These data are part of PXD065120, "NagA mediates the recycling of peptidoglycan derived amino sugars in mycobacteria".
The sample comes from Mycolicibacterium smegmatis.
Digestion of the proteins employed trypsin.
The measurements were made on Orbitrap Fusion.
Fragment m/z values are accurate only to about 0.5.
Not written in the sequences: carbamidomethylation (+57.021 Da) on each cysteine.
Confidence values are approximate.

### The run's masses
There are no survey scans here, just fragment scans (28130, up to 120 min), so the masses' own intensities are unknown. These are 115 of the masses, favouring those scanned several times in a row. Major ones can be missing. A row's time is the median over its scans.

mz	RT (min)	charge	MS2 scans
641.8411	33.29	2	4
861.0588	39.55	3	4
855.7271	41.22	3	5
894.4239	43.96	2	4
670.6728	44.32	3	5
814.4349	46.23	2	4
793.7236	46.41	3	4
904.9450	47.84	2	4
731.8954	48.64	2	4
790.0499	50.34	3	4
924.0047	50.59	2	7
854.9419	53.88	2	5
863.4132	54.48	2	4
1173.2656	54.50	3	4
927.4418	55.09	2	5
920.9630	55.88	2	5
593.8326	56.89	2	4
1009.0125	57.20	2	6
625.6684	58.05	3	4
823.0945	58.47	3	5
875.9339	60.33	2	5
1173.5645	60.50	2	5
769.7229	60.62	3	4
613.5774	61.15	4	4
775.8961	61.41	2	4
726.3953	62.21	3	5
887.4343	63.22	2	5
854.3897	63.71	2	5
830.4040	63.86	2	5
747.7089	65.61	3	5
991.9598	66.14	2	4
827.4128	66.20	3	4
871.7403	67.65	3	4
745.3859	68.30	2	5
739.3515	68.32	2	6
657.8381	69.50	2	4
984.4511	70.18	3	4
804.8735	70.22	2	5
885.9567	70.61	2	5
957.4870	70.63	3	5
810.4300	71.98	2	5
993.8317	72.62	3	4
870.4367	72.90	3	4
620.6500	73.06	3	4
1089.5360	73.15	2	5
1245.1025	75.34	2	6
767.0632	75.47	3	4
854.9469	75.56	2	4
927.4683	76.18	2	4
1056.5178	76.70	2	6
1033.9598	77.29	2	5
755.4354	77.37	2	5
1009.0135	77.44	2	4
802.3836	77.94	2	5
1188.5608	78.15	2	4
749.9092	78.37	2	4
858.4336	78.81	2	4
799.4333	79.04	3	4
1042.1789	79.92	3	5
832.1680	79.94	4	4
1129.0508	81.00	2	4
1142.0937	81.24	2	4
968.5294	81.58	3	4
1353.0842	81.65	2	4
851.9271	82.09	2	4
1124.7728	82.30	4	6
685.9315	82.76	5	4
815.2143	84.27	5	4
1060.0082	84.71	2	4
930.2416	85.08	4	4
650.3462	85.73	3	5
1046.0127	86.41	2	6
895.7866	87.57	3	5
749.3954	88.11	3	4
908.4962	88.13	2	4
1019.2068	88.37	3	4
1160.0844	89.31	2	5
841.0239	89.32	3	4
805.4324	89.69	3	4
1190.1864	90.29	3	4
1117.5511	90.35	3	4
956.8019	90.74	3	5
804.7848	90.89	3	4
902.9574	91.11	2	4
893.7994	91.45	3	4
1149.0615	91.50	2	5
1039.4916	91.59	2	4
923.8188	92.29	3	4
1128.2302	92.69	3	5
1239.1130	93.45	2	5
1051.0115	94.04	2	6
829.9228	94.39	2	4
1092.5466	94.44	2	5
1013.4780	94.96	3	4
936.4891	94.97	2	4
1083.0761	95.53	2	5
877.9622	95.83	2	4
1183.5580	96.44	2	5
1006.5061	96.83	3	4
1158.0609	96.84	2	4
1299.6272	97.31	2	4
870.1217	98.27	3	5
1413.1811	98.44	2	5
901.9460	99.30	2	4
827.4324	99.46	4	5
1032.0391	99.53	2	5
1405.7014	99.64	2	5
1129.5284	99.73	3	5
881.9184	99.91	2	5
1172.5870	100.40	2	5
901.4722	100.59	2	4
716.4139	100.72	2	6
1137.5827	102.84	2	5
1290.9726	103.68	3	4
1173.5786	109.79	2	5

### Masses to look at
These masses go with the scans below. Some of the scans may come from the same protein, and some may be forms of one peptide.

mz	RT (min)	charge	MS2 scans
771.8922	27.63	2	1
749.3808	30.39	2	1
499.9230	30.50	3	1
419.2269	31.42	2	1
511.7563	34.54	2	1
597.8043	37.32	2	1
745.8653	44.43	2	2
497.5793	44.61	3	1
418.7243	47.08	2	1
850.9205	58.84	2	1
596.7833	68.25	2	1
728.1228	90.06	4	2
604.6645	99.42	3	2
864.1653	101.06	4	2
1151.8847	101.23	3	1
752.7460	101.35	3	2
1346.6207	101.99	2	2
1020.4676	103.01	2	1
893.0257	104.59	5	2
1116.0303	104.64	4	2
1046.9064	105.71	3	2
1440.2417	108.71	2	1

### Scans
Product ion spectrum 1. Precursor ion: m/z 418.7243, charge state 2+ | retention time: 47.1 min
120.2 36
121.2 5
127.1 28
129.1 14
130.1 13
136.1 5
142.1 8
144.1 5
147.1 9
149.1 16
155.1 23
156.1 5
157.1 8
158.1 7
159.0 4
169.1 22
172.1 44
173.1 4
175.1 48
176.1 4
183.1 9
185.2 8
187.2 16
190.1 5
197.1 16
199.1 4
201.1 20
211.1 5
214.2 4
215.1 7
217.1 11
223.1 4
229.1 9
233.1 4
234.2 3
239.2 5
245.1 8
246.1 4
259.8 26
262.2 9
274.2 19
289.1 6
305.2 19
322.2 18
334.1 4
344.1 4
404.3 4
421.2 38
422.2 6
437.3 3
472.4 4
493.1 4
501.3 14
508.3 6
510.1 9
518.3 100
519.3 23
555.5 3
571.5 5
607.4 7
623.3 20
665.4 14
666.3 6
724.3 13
Possible identities:
  GNFPVFR: 99%
From: Leucine--tRNA ligase (leuS, A0R7H5)
Marked peaks: y1 (175.1) | y2 (322.2) | y3 (421.2) | y4 (518.3) | y4++ (259.8) | y5 (665.4) | b2 (172.1) | y1-H2O (157.1) | y2-NH3 (305.2) | y3-NH3 (404.3) | y4-NH3 (501.3) | b2-NH3 (155.1) | a2 (144.1) | Imm-F (120.2) | y3 isotope (422.2) | y4 isotope (519.3) | y5 isotope (666.3)

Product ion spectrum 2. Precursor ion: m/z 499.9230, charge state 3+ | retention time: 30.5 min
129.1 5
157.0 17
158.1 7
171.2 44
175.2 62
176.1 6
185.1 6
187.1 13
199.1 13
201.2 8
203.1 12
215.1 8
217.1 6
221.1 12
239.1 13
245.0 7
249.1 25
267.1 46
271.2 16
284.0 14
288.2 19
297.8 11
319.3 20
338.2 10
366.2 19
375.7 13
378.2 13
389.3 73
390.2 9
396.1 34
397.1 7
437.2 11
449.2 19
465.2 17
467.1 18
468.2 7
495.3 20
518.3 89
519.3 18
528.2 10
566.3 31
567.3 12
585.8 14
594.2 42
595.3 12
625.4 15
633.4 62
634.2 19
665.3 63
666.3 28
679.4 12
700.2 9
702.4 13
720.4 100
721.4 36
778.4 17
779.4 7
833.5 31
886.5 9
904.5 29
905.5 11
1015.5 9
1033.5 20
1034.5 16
Possible identities:
  VVEHEALSDETLR: 99%
From: Leucine--tRNA ligase (leuS, A0R7H5)
Marked peaks: y1 (175.2) | y2 (288.2) | y3 (389.3) | y4 (518.3) | y5 (633.4) | y6 (720.4) | y7 (833.5) | y8 (904.5) | y9 (1033.5) | y10++ (585.8) | y12++ (700.2) | y12+++ (467.1) | b2 (199.1) | b4 (465.2) | b5 (594.2) | b5++ (297.8) | b6 (665.3) | b7 (778.4) | y2-NH3 (271.2) | y6-H2O (702.4) | y9-H2O (1015.5) | a2 (171.2) | a4 (437.2) | a5 (566.3) | y3 isotope (390.2) | y4 isotope (519.3) | b5 isotope (595.3) | y5 isotope (634.2) | b6 isotope (666.3) | y6 isotope (721.4) | b7 isotope (779.4) | y8 isotope (905.5) | y9 isotope (1034.5)

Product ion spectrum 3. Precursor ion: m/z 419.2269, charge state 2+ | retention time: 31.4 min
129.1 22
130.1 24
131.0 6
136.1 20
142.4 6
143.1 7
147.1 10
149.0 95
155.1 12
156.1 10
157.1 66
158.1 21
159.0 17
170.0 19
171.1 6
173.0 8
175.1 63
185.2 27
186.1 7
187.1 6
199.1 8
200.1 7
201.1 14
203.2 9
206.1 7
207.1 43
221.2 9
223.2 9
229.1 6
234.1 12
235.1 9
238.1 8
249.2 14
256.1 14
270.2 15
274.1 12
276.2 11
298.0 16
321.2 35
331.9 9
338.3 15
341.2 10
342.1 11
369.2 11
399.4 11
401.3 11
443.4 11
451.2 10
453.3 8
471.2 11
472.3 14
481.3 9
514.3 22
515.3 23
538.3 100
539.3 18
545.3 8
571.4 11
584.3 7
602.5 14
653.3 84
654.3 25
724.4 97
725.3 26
Possible identities:
  IADSLYR: 99%
From: Metallo-beta-lactamase-like protein (MSMEI_6114, I7FMK6)
Marked peaks: y1 (175.1) | y2 (338.3) | y3 (451.2) | y4 (538.3) | y5 (653.3) | y6 (724.4) | b2 (185.2) | b4-H2O (369.2) | a2 (157.1) | Imm-Y (136.1) | y4 isotope (539.3) | y5 isotope (654.3) | y6 isotope (725.3)

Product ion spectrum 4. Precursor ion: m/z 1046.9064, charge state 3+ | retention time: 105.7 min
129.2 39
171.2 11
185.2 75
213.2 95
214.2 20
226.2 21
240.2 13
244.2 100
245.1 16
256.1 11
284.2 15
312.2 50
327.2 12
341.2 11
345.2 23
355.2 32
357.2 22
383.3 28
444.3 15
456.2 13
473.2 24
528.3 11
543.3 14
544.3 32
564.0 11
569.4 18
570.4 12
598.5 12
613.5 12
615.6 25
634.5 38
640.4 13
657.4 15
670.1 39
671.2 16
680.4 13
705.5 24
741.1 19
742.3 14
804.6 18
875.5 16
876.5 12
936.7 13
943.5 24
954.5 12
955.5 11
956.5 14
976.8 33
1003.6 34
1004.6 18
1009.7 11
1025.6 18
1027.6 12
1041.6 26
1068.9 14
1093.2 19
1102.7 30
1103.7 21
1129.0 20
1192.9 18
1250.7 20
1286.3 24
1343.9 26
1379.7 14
Possible identities:
  IVVAADADKAALEAAALADEKVQAFLAGATPK: 99%
From: Leucine--tRNA ligase (leuS, A0R7H5)
Marked peaks: y2 (244.2) | y3 (345.2) | y5 (473.2) | y6 (544.3) | y7 (657.4) | y8 (804.6) | y9 (875.5) | y10 (1003.6) | y11 (1102.7) | y19++ (936.7) | y22++ (1093.2) | y23++ (1129.0) | y24++ (1192.9) | b2 (213.2) | b3 (312.2) | b4 (383.3) | b6 (569.4) | b7 (640.4) | b10 (954.5) | b11 (1025.6) | b13++ (634.5) | b14++ (670.1) | b16++ (741.1) | b22++ (1068.9) | y1-H2O (129.2) | y2-H2O (226.2) | y3-H2O (327.2) | a2 (185.2) | a3 (284.2) | b15++ or y21+++ (705.5) | b13-NH3 or y25++ (1250.7) | y10 isotope (1004.6) | y11 isotope (1103.7)

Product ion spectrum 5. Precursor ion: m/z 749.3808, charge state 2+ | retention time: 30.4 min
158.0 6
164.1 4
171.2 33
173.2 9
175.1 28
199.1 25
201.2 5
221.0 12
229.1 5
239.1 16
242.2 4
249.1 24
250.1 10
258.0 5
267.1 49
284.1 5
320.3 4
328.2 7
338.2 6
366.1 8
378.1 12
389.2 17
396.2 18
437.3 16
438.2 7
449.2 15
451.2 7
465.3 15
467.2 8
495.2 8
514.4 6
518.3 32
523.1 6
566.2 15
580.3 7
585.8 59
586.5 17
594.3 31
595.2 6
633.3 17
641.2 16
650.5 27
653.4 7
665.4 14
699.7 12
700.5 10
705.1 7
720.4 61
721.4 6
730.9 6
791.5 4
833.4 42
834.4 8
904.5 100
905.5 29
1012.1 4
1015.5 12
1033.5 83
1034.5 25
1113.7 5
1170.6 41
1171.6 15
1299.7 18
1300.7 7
The same neutral mass as scan 2, at another charge and at about the same time. Shared peaks include scan 2's y3, y4, y5, y6, y7, y8, y9 and y10++.
Possible identities:
  VVEHEALSDETLR: 99%
From: Leucine--tRNA ligase (leuS, A0R7H5)
Marked peaks: y1 (175.1) | y3 (389.2) | y4 (518.3) | y5 (633.3) | y6 (720.4) | y7 (833.4) | y8 (904.5) | y9 (1033.5) | y10 (1170.6) | y10++ (585.8) | y11 (1299.7) | y11++ (650.5) | b2 (199.1) | b3 (328.2) | b4 (465.3) | b5 (594.3) | b6 (665.4) | y1-NH3 (158.0) | y9-H2O (1015.5) | a2 (171.2) | a4 (437.3) | b5 isotope (595.2) | y6 isotope (721.4) | y7 isotope (834.4) | y8 isotope (905.5) | y9 isotope (1034.5) | y10 isotope (1171.6) | y11 isotope (1300.7)

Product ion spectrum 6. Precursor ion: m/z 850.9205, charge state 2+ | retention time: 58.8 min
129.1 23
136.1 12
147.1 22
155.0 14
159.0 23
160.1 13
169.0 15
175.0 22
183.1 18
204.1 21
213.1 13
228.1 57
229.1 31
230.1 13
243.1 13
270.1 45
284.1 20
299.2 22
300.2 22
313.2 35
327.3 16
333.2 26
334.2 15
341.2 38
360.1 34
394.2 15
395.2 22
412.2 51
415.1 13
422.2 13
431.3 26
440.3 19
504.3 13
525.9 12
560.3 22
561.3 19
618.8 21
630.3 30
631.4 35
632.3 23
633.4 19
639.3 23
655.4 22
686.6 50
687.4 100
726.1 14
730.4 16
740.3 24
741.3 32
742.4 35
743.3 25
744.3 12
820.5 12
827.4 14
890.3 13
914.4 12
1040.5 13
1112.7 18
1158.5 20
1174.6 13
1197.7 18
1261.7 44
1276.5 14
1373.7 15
Possible identities:
  GPDAVSTDDIAVEAGVGK: 98%
From: Transcriptional regulator, TetR family protein (MSMEG_1015, A0QR78)
Marked peaks: y1 (147.1) | y2 (204.1) | y4 (360.1) | y5 (431.3) | y6 (560.3) | y8 (730.4) | y12 (1174.6) | y13 (1261.7) | y13++ (631.4) | b2 (155.0) | b3 (270.1) | b4 (341.2) | b5 (440.3) | b8 (743.3) | y1-H2O (129.1) | b5-H2O (422.2) | a4 (313.2) | b8 isotope (744.3)

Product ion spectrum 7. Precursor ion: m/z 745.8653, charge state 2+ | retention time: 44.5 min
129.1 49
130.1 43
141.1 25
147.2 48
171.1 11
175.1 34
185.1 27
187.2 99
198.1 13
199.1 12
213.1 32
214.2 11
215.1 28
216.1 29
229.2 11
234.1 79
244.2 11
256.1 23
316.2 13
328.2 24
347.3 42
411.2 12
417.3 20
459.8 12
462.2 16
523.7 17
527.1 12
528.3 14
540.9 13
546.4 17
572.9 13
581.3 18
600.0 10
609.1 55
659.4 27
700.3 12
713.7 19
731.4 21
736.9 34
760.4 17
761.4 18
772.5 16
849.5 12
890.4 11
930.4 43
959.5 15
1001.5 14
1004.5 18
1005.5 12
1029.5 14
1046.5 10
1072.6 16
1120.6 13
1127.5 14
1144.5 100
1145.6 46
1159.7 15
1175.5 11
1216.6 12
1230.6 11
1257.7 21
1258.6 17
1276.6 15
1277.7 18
Possible identities:
  TLDDGRNWADLSK: 99%
From: Leucine--tRNA ligase (leuS, A0R7H5)
Marked peaks: y1 (147.2) | y2 (234.1) | y3 (347.3) | y4 (462.2) | y9 (1046.5) | y9++ (523.7) | y10++ (581.3) | y11 (1276.6) | b2 (215.1) | b7 (772.5) | b9 (1029.5) | b10 (1144.5) | b11 (1257.7) | y1-H2O (129.1) | b10-NH3 (1127.5) | a2 (187.2) | a9 (1001.5) | y7++ or a4 (417.3) | p-H2O++ (736.9) | b10 isotope (1145.6) | b11 isotope (1258.6)

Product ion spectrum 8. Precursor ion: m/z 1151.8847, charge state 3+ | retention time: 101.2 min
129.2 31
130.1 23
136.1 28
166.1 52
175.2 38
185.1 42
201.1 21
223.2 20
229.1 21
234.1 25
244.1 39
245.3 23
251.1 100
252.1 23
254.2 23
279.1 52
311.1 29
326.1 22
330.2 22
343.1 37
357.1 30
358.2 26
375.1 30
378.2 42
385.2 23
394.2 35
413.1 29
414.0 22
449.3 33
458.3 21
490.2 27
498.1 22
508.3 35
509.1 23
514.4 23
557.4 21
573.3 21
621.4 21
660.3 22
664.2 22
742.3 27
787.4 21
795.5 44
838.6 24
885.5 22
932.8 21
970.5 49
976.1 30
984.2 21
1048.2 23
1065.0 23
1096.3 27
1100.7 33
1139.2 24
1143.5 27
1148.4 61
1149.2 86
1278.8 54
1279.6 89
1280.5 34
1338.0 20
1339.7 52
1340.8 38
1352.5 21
Possible identities:
  MFVQDMFPYPSGDGLHVGHPLGYIATDVYAR: 60%
From: Leucine--tRNA ligase (leuS, A0R7H5), if the peptide is right
Marked peaks: y1 (175.2) | y4 (508.3) | y7 (795.5) | y22++ (1148.4) | b2 (279.1) | b3 (378.2) | b5++ (311.1) | y2-NH3 (229.1) | y22-H2O++ (1139.2) | a2 (251.1) | b5 or y11++ (621.4) | Imm-Y (136.1)

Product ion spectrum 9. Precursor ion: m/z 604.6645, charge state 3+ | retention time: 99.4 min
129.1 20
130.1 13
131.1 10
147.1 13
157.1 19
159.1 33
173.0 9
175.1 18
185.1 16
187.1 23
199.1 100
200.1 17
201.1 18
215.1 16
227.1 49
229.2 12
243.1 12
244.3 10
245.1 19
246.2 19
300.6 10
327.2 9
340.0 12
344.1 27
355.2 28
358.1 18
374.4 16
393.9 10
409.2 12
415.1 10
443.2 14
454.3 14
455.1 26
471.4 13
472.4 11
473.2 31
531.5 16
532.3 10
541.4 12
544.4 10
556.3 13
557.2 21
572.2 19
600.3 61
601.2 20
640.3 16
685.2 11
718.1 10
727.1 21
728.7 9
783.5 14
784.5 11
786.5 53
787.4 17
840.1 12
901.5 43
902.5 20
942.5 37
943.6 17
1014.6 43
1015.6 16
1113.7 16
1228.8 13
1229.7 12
Possible identities:
  LLEDLDVLDWPEKVK: 99%
From: Leucine--tRNA ligase (leuS, A0R7H5)
Marked peaks: y1 (147.1) | y2 (246.2) | y3 (374.4) | y5 (600.3) | y6 (786.5) | y6++ (393.9) | y7 (901.5) | y8 (1014.6) | y9 (1113.7) | y9++ (557.2) | y10 (1228.8) | b2 (227.1) | y1-H2O (129.1) | y2-NH3 (229.2) | a2 (199.1) | a5 (556.3) | Imm-W (159.1) | y5 isotope (601.2) | y6 isotope (787.4) | y7 isotope (902.5) | y8 isotope (1015.6) | y10 isotope (1229.7)

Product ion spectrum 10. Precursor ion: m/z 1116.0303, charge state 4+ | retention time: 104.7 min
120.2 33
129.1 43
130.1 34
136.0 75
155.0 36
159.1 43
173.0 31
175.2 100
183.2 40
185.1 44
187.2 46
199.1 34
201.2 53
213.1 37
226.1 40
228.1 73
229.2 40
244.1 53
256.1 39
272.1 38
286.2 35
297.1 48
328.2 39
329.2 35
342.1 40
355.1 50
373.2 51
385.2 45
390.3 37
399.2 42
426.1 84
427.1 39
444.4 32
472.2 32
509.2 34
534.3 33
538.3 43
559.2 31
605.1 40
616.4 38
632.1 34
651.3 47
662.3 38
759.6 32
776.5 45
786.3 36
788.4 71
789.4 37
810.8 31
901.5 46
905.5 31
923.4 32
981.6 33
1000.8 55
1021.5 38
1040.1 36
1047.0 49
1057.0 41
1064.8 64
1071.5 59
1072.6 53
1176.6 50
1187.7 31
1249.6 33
Possible identities:
  ENEAYWMGPRPDEHGPEDPGGVDLYVGGVEHAVLHLLYSR: 90%
From: Leucine--tRNA ligase (leuS, A0R7H5)
Marked peaks: y1 (175.2) | y4 (538.3) | y5 (651.3) | y6 (788.4) | y7 (901.5) | y9 (1071.5) | b2 (244.1) | b3 (373.2) | Imm-Y (136.0) | Imm-W (159.1) | y6 isotope (789.4)

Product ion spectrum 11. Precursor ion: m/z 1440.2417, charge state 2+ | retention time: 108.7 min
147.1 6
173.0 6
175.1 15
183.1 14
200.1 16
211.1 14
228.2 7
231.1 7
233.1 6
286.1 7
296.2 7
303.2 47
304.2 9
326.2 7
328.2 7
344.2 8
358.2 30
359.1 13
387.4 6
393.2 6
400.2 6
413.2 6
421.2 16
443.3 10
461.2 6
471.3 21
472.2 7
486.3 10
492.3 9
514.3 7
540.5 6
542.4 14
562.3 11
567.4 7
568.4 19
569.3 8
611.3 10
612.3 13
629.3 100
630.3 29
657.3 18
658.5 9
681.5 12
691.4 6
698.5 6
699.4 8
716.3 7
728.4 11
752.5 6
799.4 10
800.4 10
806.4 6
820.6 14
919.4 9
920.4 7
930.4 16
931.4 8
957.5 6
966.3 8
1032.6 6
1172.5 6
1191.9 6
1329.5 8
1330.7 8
Possible identities:
  QVPIFIADYVLAGYGTGAIMAVPGGDQR: 90%
From: Leucine--tRNA ligase (leuS, A0R7H5)
Marked peaks: y1 (175.1) | y2 (303.2) | y6 (629.3) | y7 (728.4) | y8 (799.4) | y9 (930.4) | y14 (1329.5) | b2 (228.2) | b6 (698.5) | y3-H2O (400.2) | y5-H2O (514.3) | y6-H2O (611.3) | y6-NH3 (612.3) | b2-NH3 (211.1) | b4-NH3 (421.2) | b5-H2O (567.4) | b5-NH3 (568.4) | b6-NH3 (681.5) | b7-NH3 (752.5) | a2 (200.1) | b5-NH3 isotope (569.3) | y6 isotope (630.3) | y9 isotope (931.4)

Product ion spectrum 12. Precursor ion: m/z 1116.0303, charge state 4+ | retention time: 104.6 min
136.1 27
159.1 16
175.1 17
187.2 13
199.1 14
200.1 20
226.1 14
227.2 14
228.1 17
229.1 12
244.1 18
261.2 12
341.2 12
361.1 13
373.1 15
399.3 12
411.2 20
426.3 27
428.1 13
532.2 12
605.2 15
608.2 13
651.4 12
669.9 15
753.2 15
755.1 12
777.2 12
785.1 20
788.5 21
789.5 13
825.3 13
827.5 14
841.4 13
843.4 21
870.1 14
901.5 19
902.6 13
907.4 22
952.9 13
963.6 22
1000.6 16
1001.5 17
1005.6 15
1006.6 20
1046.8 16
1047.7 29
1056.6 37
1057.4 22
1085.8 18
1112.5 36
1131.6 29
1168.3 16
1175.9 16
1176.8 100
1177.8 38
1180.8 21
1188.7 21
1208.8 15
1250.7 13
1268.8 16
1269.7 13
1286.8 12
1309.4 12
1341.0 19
The same precursor as scan 10 and at about the same time. Shared peaks include that scan's b2, b3, y1, y5, y6 and y7.
Possible identities:
  ENEAYWMGPRPDEHGPEDPGGVDLYVGGVEHAVLHLLYSR: 90%
From: Leucine--tRNA ligase (leuS, A0R7H5)
Marked peaks: y1 (175.1) | y5 (651.4) | y6 (788.5) | y7 (901.5) | y8 (1000.6) | y10 (1208.8) | b2 (244.1) | b3 (373.1) | b23++ (1268.8) | b2-H2O (226.1) | b2-NH3 (227.2) | b4-H2O (426.3) | b7-NH3 or y16++ (907.4) | Imm-Y (136.1) | Imm-W (159.1) | y6 isotope (789.5) | y7 isotope (902.6)

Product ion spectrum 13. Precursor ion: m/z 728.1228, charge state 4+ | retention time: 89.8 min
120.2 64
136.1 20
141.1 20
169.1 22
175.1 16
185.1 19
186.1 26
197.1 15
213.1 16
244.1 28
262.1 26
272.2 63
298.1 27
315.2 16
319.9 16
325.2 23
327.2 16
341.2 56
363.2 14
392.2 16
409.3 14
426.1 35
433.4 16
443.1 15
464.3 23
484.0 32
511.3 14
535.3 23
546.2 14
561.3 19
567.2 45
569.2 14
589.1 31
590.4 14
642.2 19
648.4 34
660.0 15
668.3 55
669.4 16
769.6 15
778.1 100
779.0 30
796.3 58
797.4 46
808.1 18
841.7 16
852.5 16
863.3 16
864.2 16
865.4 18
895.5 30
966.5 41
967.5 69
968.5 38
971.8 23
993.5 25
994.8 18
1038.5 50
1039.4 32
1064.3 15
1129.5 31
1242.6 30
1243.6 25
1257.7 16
Possible identities:
  NVLHALGFDAFGLPAEQYAVQTGTHPR: 99%
From: Leucine--tRNA ligase (leuS, A0R7H5)
Marked peaks: y1 (175.1) | y2 (272.2) | y3 (409.3) | y5 (567.2) | y6 (668.3) | y7 (796.3) | y8 (895.5) | y9 (966.5) | y10 (1129.5) | y11 (1257.7) | y14++ (778.1) | y16++ (863.3) | b3 (327.2) | b4 (464.3) | b5 (535.3) | b6 (648.4) | b8 (852.5) | b9 (967.5) | b10 (1038.5) | b12 (1242.6) | y3-NH3 (392.2) | b2-NH3 (197.1) | a2 (186.1) | y9++ or b9++ (484.0) | Imm-F (120.2) | Imm-Y (136.1) | y6 isotope (669.4) | b9 isotope (968.5) | b10 isotope (1039.4) | b12 isotope (1243.6)

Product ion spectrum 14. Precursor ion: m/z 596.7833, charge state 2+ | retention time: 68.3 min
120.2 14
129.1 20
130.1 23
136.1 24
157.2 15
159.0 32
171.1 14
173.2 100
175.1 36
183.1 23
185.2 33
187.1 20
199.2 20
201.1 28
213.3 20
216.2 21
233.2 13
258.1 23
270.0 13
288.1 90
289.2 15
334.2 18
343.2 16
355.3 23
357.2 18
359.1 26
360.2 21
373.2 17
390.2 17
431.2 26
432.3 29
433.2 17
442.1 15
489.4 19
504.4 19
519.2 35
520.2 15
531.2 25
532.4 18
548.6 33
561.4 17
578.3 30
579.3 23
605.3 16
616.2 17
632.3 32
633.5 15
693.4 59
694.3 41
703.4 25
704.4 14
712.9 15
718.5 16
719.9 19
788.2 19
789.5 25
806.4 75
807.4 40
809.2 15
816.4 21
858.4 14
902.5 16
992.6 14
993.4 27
Possible identities:
  DGDVLDFAGGAR: 99%
From: Metallo-beta-lactamase-like protein (MSMEI_6114, I7FMK6)
Marked peaks: y1 (175.1) | y5 (431.2) | y6 (578.3) | y7 (693.4) | y8 (806.4) | b2 (173.2) | b3 (288.1) | y1-H2O (157.2) | y4-NH3 (343.2) | b3-H2O (270.0) | a4 (359.1) | Imm-F (120.2) | y8 isotope (807.4)

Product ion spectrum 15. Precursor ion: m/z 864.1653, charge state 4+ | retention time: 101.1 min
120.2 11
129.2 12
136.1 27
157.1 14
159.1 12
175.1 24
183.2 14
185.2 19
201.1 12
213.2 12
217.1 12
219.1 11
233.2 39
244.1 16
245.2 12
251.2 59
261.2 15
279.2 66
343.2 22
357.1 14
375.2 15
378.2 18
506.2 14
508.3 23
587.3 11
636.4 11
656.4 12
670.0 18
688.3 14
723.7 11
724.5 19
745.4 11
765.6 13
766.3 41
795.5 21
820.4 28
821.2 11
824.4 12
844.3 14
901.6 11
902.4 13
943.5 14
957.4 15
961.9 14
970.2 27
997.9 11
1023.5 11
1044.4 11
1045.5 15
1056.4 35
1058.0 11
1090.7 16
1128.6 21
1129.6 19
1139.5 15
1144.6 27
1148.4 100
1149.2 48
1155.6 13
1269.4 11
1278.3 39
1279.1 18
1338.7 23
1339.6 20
Possible identities:
  MFVQDMFPYPSGDGLHVGHPLGYIATDVYAR: 99%
From: Leucine--tRNA ligase (leuS, A0R7H5)
Marked peaks: y1 (175.1) | y4 (508.3) | y6 (724.5) | y7 (795.5) | y10 (1128.6) | y12 (1338.7) | y12++ (670.0) | y18++ (970.2) | y20++ (1056.4) | y22++ (1148.4) | y23+++ (820.4) | y24++ (1278.3) | b2 (279.2) | b3 (378.2) | b4 (506.2) | y1-H2O (157.1) | y21-H2O++ (1090.7) | b2-H2O (261.2) | a2 (251.2) | Imm-F (120.2) | Imm-Y (136.1) | y10 isotope (1129.6) | y12 isotope (1339.6)

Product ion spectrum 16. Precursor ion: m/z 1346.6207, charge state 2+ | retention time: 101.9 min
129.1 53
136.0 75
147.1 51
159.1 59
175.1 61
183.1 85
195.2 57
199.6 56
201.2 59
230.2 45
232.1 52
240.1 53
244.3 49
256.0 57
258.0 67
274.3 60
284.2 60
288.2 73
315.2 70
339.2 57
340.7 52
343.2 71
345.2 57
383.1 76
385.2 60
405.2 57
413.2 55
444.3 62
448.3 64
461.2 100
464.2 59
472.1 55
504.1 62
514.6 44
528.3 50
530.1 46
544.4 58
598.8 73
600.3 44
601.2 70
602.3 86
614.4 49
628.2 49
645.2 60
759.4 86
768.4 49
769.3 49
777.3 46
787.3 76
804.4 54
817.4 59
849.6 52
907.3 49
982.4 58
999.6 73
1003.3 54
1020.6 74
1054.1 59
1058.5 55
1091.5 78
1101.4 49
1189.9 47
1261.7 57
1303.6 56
Possible identities:
  ADSMVNWCPGLGTVLANEEVTSEGR: 90%
From: Leucine--tRNA ligase (leuS, A0R7H5)
Marked peaks: y1 (175.1) | y2 (232.1) | y4 (448.3) | y7 (777.3) | y9 (1020.6) | y10 (1091.5) | y12 (1303.6) | b3 (274.3) | b4 (405.2) | b5 (504.1) | b7 (804.4) | b6-H2O (600.3)

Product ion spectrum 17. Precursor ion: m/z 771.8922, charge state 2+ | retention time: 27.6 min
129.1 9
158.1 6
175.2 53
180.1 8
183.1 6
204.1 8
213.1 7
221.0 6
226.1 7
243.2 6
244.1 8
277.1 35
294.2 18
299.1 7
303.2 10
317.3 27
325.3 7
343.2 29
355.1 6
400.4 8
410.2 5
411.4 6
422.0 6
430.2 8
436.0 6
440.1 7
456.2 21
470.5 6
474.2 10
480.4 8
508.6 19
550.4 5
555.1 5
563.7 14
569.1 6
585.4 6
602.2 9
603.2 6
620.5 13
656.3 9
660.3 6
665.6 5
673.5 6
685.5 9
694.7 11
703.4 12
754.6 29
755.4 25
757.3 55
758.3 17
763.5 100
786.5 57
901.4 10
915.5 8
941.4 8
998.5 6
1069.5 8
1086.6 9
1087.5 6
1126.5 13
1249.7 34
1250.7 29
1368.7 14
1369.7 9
Possible identities:
  HRYNADLAGQIER: 99%
From: Leucine--tRNA ligase (leuS, A0R7H5)
Marked peaks: y1 (175.2) | y6 (673.5) | y7 (786.5) | y8 (901.4) | y10 (1086.6) | y11 (1249.7) | y12++ (703.4) | b2 (294.2) | b6 (757.3) | b8 (941.4) | b9 (998.5) | b10 (1126.5) | b11++ (620.5) | b12 (1368.7) | y1-NH3 (158.1) | y3-NH3 (400.4) | y5-NH3 (585.4) | y6-NH3 (656.3) | b2-NH3 (277.1) | b3-NH3 (440.1) | b6 isotope (758.3) | y10 isotope (1087.5) | y11 isotope (1250.7) | b12 isotope (1369.7)

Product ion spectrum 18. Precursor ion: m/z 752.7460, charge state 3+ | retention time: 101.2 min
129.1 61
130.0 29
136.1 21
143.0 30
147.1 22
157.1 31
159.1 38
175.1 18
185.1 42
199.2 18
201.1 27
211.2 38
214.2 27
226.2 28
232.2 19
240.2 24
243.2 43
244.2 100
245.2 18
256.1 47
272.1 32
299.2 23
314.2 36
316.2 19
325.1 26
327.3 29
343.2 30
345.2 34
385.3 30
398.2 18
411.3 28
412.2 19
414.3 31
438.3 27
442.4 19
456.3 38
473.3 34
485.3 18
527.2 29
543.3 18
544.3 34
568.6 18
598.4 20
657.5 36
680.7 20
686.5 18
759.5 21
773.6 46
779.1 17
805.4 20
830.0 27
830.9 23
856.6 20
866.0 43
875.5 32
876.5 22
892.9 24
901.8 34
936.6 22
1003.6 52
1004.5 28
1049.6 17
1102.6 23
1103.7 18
Compared with scan 4, this peptide measures about 882.48 Da lighter. Recurring here: that scan's y3, y5, y6, y7, y9, y10, y11 and y19++. Shifted by that mass: scan 4's b11 to 143.0 (b2 here).
Possible identities:
  AALEAAALADEKVQAFLAGATPK: 99%
From: Leucine--tRNA ligase (leuS, A0R7H5)
Marked peaks: y1 (147.1) | y2 (244.2) | y3 (345.2) | y5 (473.3) | y6 (544.3) | y7 (657.5) | y9 (875.5) | y10 (1003.6) | y11 (1102.6) | y12+++ (411.3) | y13++ (680.7) | y15++ (773.6) | y16++ (830.0) | y19++ (936.6) | b2 (143.0) | b3 (256.1) | b4 (385.3) | b5 (456.3) | b6 (527.2) | b7 (598.4) | y1-H2O (129.1) | y2-H2O (226.2) | y3-H2O (327.3) | y4-H2O (398.2) | b5-H2O or y9++ (438.3) | y9 isotope (876.5) | y10 isotope (1004.5) | y11 isotope (1103.7)

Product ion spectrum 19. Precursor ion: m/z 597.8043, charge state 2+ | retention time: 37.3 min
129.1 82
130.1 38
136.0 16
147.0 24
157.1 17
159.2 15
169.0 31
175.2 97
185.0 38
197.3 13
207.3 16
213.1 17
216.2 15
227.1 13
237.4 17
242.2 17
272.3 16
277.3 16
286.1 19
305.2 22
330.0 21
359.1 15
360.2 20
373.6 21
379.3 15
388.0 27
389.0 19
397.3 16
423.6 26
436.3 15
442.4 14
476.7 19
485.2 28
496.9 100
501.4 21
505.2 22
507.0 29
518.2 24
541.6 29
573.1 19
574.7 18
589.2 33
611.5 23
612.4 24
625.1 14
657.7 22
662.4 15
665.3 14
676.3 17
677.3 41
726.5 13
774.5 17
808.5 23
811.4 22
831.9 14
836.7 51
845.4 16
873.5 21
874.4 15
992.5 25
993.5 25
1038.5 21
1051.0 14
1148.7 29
Possible identities:
  SDRGNFPVFR: 99%
From: Leucine--tRNA ligase (leuS, A0R7H5)
Marked peaks: y4 (518.2) | y5 (665.3) | y7 (836.7) | y8 (992.5) | y8++ (496.9) | b3 (359.1) | b6 (677.3) | b7 (774.5) | b8 (873.5) | y1-H2O (157.1) | y2-NH3 (305.2) | y4-NH3 (501.4) | b2-H2O (185.0) | y1 or a2 (175.2) | p-H2O++ (589.2) | b8 isotope (874.4)

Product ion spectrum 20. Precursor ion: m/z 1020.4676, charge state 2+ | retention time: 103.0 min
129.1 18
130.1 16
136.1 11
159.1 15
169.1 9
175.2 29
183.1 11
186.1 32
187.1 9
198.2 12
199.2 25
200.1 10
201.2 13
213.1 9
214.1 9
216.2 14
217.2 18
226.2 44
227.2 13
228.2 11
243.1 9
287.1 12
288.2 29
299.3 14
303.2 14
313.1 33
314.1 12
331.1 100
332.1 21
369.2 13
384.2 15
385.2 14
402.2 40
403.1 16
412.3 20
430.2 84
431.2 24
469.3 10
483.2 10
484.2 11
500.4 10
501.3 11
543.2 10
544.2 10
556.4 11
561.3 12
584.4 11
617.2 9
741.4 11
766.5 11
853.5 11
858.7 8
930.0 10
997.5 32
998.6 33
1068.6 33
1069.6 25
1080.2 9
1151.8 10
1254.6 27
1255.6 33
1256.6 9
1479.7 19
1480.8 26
Possible identities:
  DTNVMPQWAGSSWYELR: 99%
From: Leucine--tRNA ligase (leuS, A0R7H5)
Marked peaks: y1 (175.2) | y2 (288.2) | y5 (766.5) | y6 (853.5) | y8 (997.5) | y9 (1068.6) | y10 (1254.6) | y12 (1479.7) | b2 (217.2) | b3 (331.1) | b4 (430.2) | b5 (561.3) | b2-H2O (199.2) | b3-H2O (313.1) | b4-H2O (412.3) | b5-H2O (543.2) | b5-NH3 (544.2) | a3 (303.2) | a4 (402.2) | Imm-Y (136.1) | Imm-W (159.1) | b4 isotope (431.2) | y9 isotope (1069.6)

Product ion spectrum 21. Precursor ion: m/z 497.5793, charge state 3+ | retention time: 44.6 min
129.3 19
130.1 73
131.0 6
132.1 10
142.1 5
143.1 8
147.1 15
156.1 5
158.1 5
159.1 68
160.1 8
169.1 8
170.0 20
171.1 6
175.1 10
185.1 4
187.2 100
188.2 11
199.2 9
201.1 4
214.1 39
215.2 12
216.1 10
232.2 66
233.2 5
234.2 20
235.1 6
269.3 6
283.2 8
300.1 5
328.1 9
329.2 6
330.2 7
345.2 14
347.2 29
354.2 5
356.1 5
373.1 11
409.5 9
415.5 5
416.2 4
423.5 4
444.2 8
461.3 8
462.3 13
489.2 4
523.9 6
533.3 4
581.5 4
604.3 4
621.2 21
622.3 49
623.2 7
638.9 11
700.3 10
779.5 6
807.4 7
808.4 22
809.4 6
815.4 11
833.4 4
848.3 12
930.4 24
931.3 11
The same neutral mass as scan 7, at another charge and at about the same time. The peaks in common include scan 7's y1, y2, y3, y4, y9++ and y10++.
Possible identities:
  TLDDGRNWADLSK: 99%
From: Leucine--tRNA ligase (leuS, A0R7H5)
Marked peaks: y1 (147.1) | y2 (234.2) | y3 (347.2) | y4 (462.3) | y5 (533.3) | y7 (833.4) | y9++ (523.9) | y10++ (581.5) | y11++ (638.9) | y1-NH3 (130.1) | y4-H2O (444.2) | a2 (187.2) | Imm-W (159.1)

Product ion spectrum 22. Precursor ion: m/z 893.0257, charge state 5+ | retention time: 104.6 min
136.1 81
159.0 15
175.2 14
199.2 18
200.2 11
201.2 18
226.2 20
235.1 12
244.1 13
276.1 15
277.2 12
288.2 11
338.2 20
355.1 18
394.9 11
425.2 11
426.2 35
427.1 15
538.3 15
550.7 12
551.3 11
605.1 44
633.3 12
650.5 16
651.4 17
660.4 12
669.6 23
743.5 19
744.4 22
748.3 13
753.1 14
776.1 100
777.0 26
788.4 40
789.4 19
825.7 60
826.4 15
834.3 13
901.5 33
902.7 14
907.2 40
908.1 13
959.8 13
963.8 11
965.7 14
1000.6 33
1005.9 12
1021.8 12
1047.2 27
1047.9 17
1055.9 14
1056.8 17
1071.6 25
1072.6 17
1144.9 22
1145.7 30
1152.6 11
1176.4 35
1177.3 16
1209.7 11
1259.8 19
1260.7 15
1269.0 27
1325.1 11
The same neutral mass as scan 10, in a different charge state and at about the same time. The peaks in common include scan 10's b2, y1, y4, y5, y6, y7 and y9.
Possible identities:
  ENEAYWMGPRPDEHGPEDPGGVDLYVGGVEHAVLHLLYSR: 90%
From: Leucine--tRNA ligase (leuS, A0R7H5)
Marked peaks: y1 (175.2) | y3 (425.2) | y4 (538.3) | y5 (651.4) | y6 (788.4) | y6++ (394.9) | y7 (901.5) | y8 (1000.6) | y9 (1071.6) | y10++ (605.1) | y11++ (669.6) | y14++ (776.1) | y15++ (825.7) | y17++ (963.8) | y22++ (1176.4) | y28+++ (1005.9) | b2 (244.1) | b18++ (1055.9) | b23++ (1269.0) | b24++ (1325.1) | y5-H2O (633.3) | b3-H2O (355.1) | b4-H2O (426.2) | b21-H2O++ (1152.6) | b23-H2O++ (1259.8) | y16++ or b7-NH3 (907.2) | Imm-Y (136.1) | Imm-W (159.0) | y6 isotope (789.4) | y7 isotope (902.7) | y9 isotope (1072.6)

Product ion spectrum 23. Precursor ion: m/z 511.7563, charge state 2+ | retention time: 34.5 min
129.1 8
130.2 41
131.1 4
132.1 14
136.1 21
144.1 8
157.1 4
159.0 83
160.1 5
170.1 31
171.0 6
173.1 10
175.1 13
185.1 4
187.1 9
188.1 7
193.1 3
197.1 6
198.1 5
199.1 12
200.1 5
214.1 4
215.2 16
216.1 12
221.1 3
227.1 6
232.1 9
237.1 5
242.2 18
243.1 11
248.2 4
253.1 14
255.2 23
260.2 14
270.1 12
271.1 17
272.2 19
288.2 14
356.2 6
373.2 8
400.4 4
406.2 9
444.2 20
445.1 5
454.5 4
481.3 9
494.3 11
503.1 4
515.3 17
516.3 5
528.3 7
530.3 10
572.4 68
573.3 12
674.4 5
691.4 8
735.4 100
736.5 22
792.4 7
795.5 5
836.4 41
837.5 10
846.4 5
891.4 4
Possible identities:
  WTYGAATPR: 99%
From: Leucine--tRNA ligase (leuS, A0R7H5)
Marked peaks: y1 (175.1) | y2 (272.2) | y3 (373.2) | y4 (444.2) | y5 (515.3) | y6 (572.4) | y7 (735.4) | y8 (836.4) | b2 (288.2) | y1-H2O (157.1) | y2-NH3 (255.2) | y3-NH3 (356.2) | b2-H2O (270.1) | a2 (260.2) | Imm-Y (136.1) | y4 isotope (445.1) | y5 isotope (516.3) | y6 isotope (573.3) | y7 isotope (736.5) | y8 isotope (837.5)

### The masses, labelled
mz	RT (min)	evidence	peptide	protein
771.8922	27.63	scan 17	HRYNADLAGQIER	leuS
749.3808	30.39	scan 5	VVEHEALSDETLR	leuS
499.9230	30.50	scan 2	VVEHEALSDETLR	leuS
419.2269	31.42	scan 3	IADSLYR	Metallo-beta-lactamase-like protein (I7FMK6)
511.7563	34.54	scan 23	WTYGAATPR	leuS
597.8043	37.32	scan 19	SDRGNFPVFR	leuS
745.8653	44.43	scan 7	TLDDGRNWADLSK	leuS
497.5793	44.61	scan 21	TLDDGRNWADLSK	leuS
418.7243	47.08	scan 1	GNFPVFR	leuS
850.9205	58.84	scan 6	GPDAVSTDDIAVEAGVGK	Transcriptional regulator, TetR family protein (A0QR78)
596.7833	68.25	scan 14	DGDVLDFAGGAR	Metallo-beta-lactamase-like protein (I7FMK6)
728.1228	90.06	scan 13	NVLHALGFDAFGLPAEQYAVQTGTHPR	leuS
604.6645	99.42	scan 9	LLEDLDVLDWPEKVK	leuS
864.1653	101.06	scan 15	MFVQDMFPYPSGDGLHVGHPLGYIATDVYAR	leuS
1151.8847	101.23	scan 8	MFVQDMFPYPSGDGLHVGHPLGYIATDVYAR (uncertain)	leuS, if the peptide is right
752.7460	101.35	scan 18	AALEAAALADEKVQAFLAGATPK	leuS
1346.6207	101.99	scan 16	ADSMVNWCPGLGTVLANEEVTSEGR	leuS
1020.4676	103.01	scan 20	DTNVMPQWAGSSWYELR	leuS
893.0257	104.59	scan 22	ENEAYWMGPRPDEHGPEDPGGVDLYVGGVEHAVLHLLYSR	leuS
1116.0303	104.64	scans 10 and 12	ENEAYWMGPRPDEHGPEDPGGVDLYVGGVEHAVLHLLYSR	leuS
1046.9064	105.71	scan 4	IVVAADADKAALEAAALADEKVQAFLAGATPK	leuS
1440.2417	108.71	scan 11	QVPIFIADYVLAGYGTGAIMAVPGGDQR	leuS

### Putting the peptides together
- Scans 1, 2, 4, 5, 7, 9, 10, 11, 12, 13, 15, 16, 17, 18, 19, 20, 21, 22 and 23: 15 peptides of Leucine--tRNA ligase (leuS, A0R7H5). These scans cover residues 18-30, 64-94, 102-128, 201-213, 229-263, 280-294, 359-367, 408-435, 587-603, 617-656, 793-805 and 908-939 of its 953 residues. Scan 8 may belong here too.
- Scans 3 and 14: 2 peptides of Metallo-beta-lactamase-like protein (MSMEI_6114, I7FMK6). These scans cover residues 7-13 and 139-150 of its 236 residues.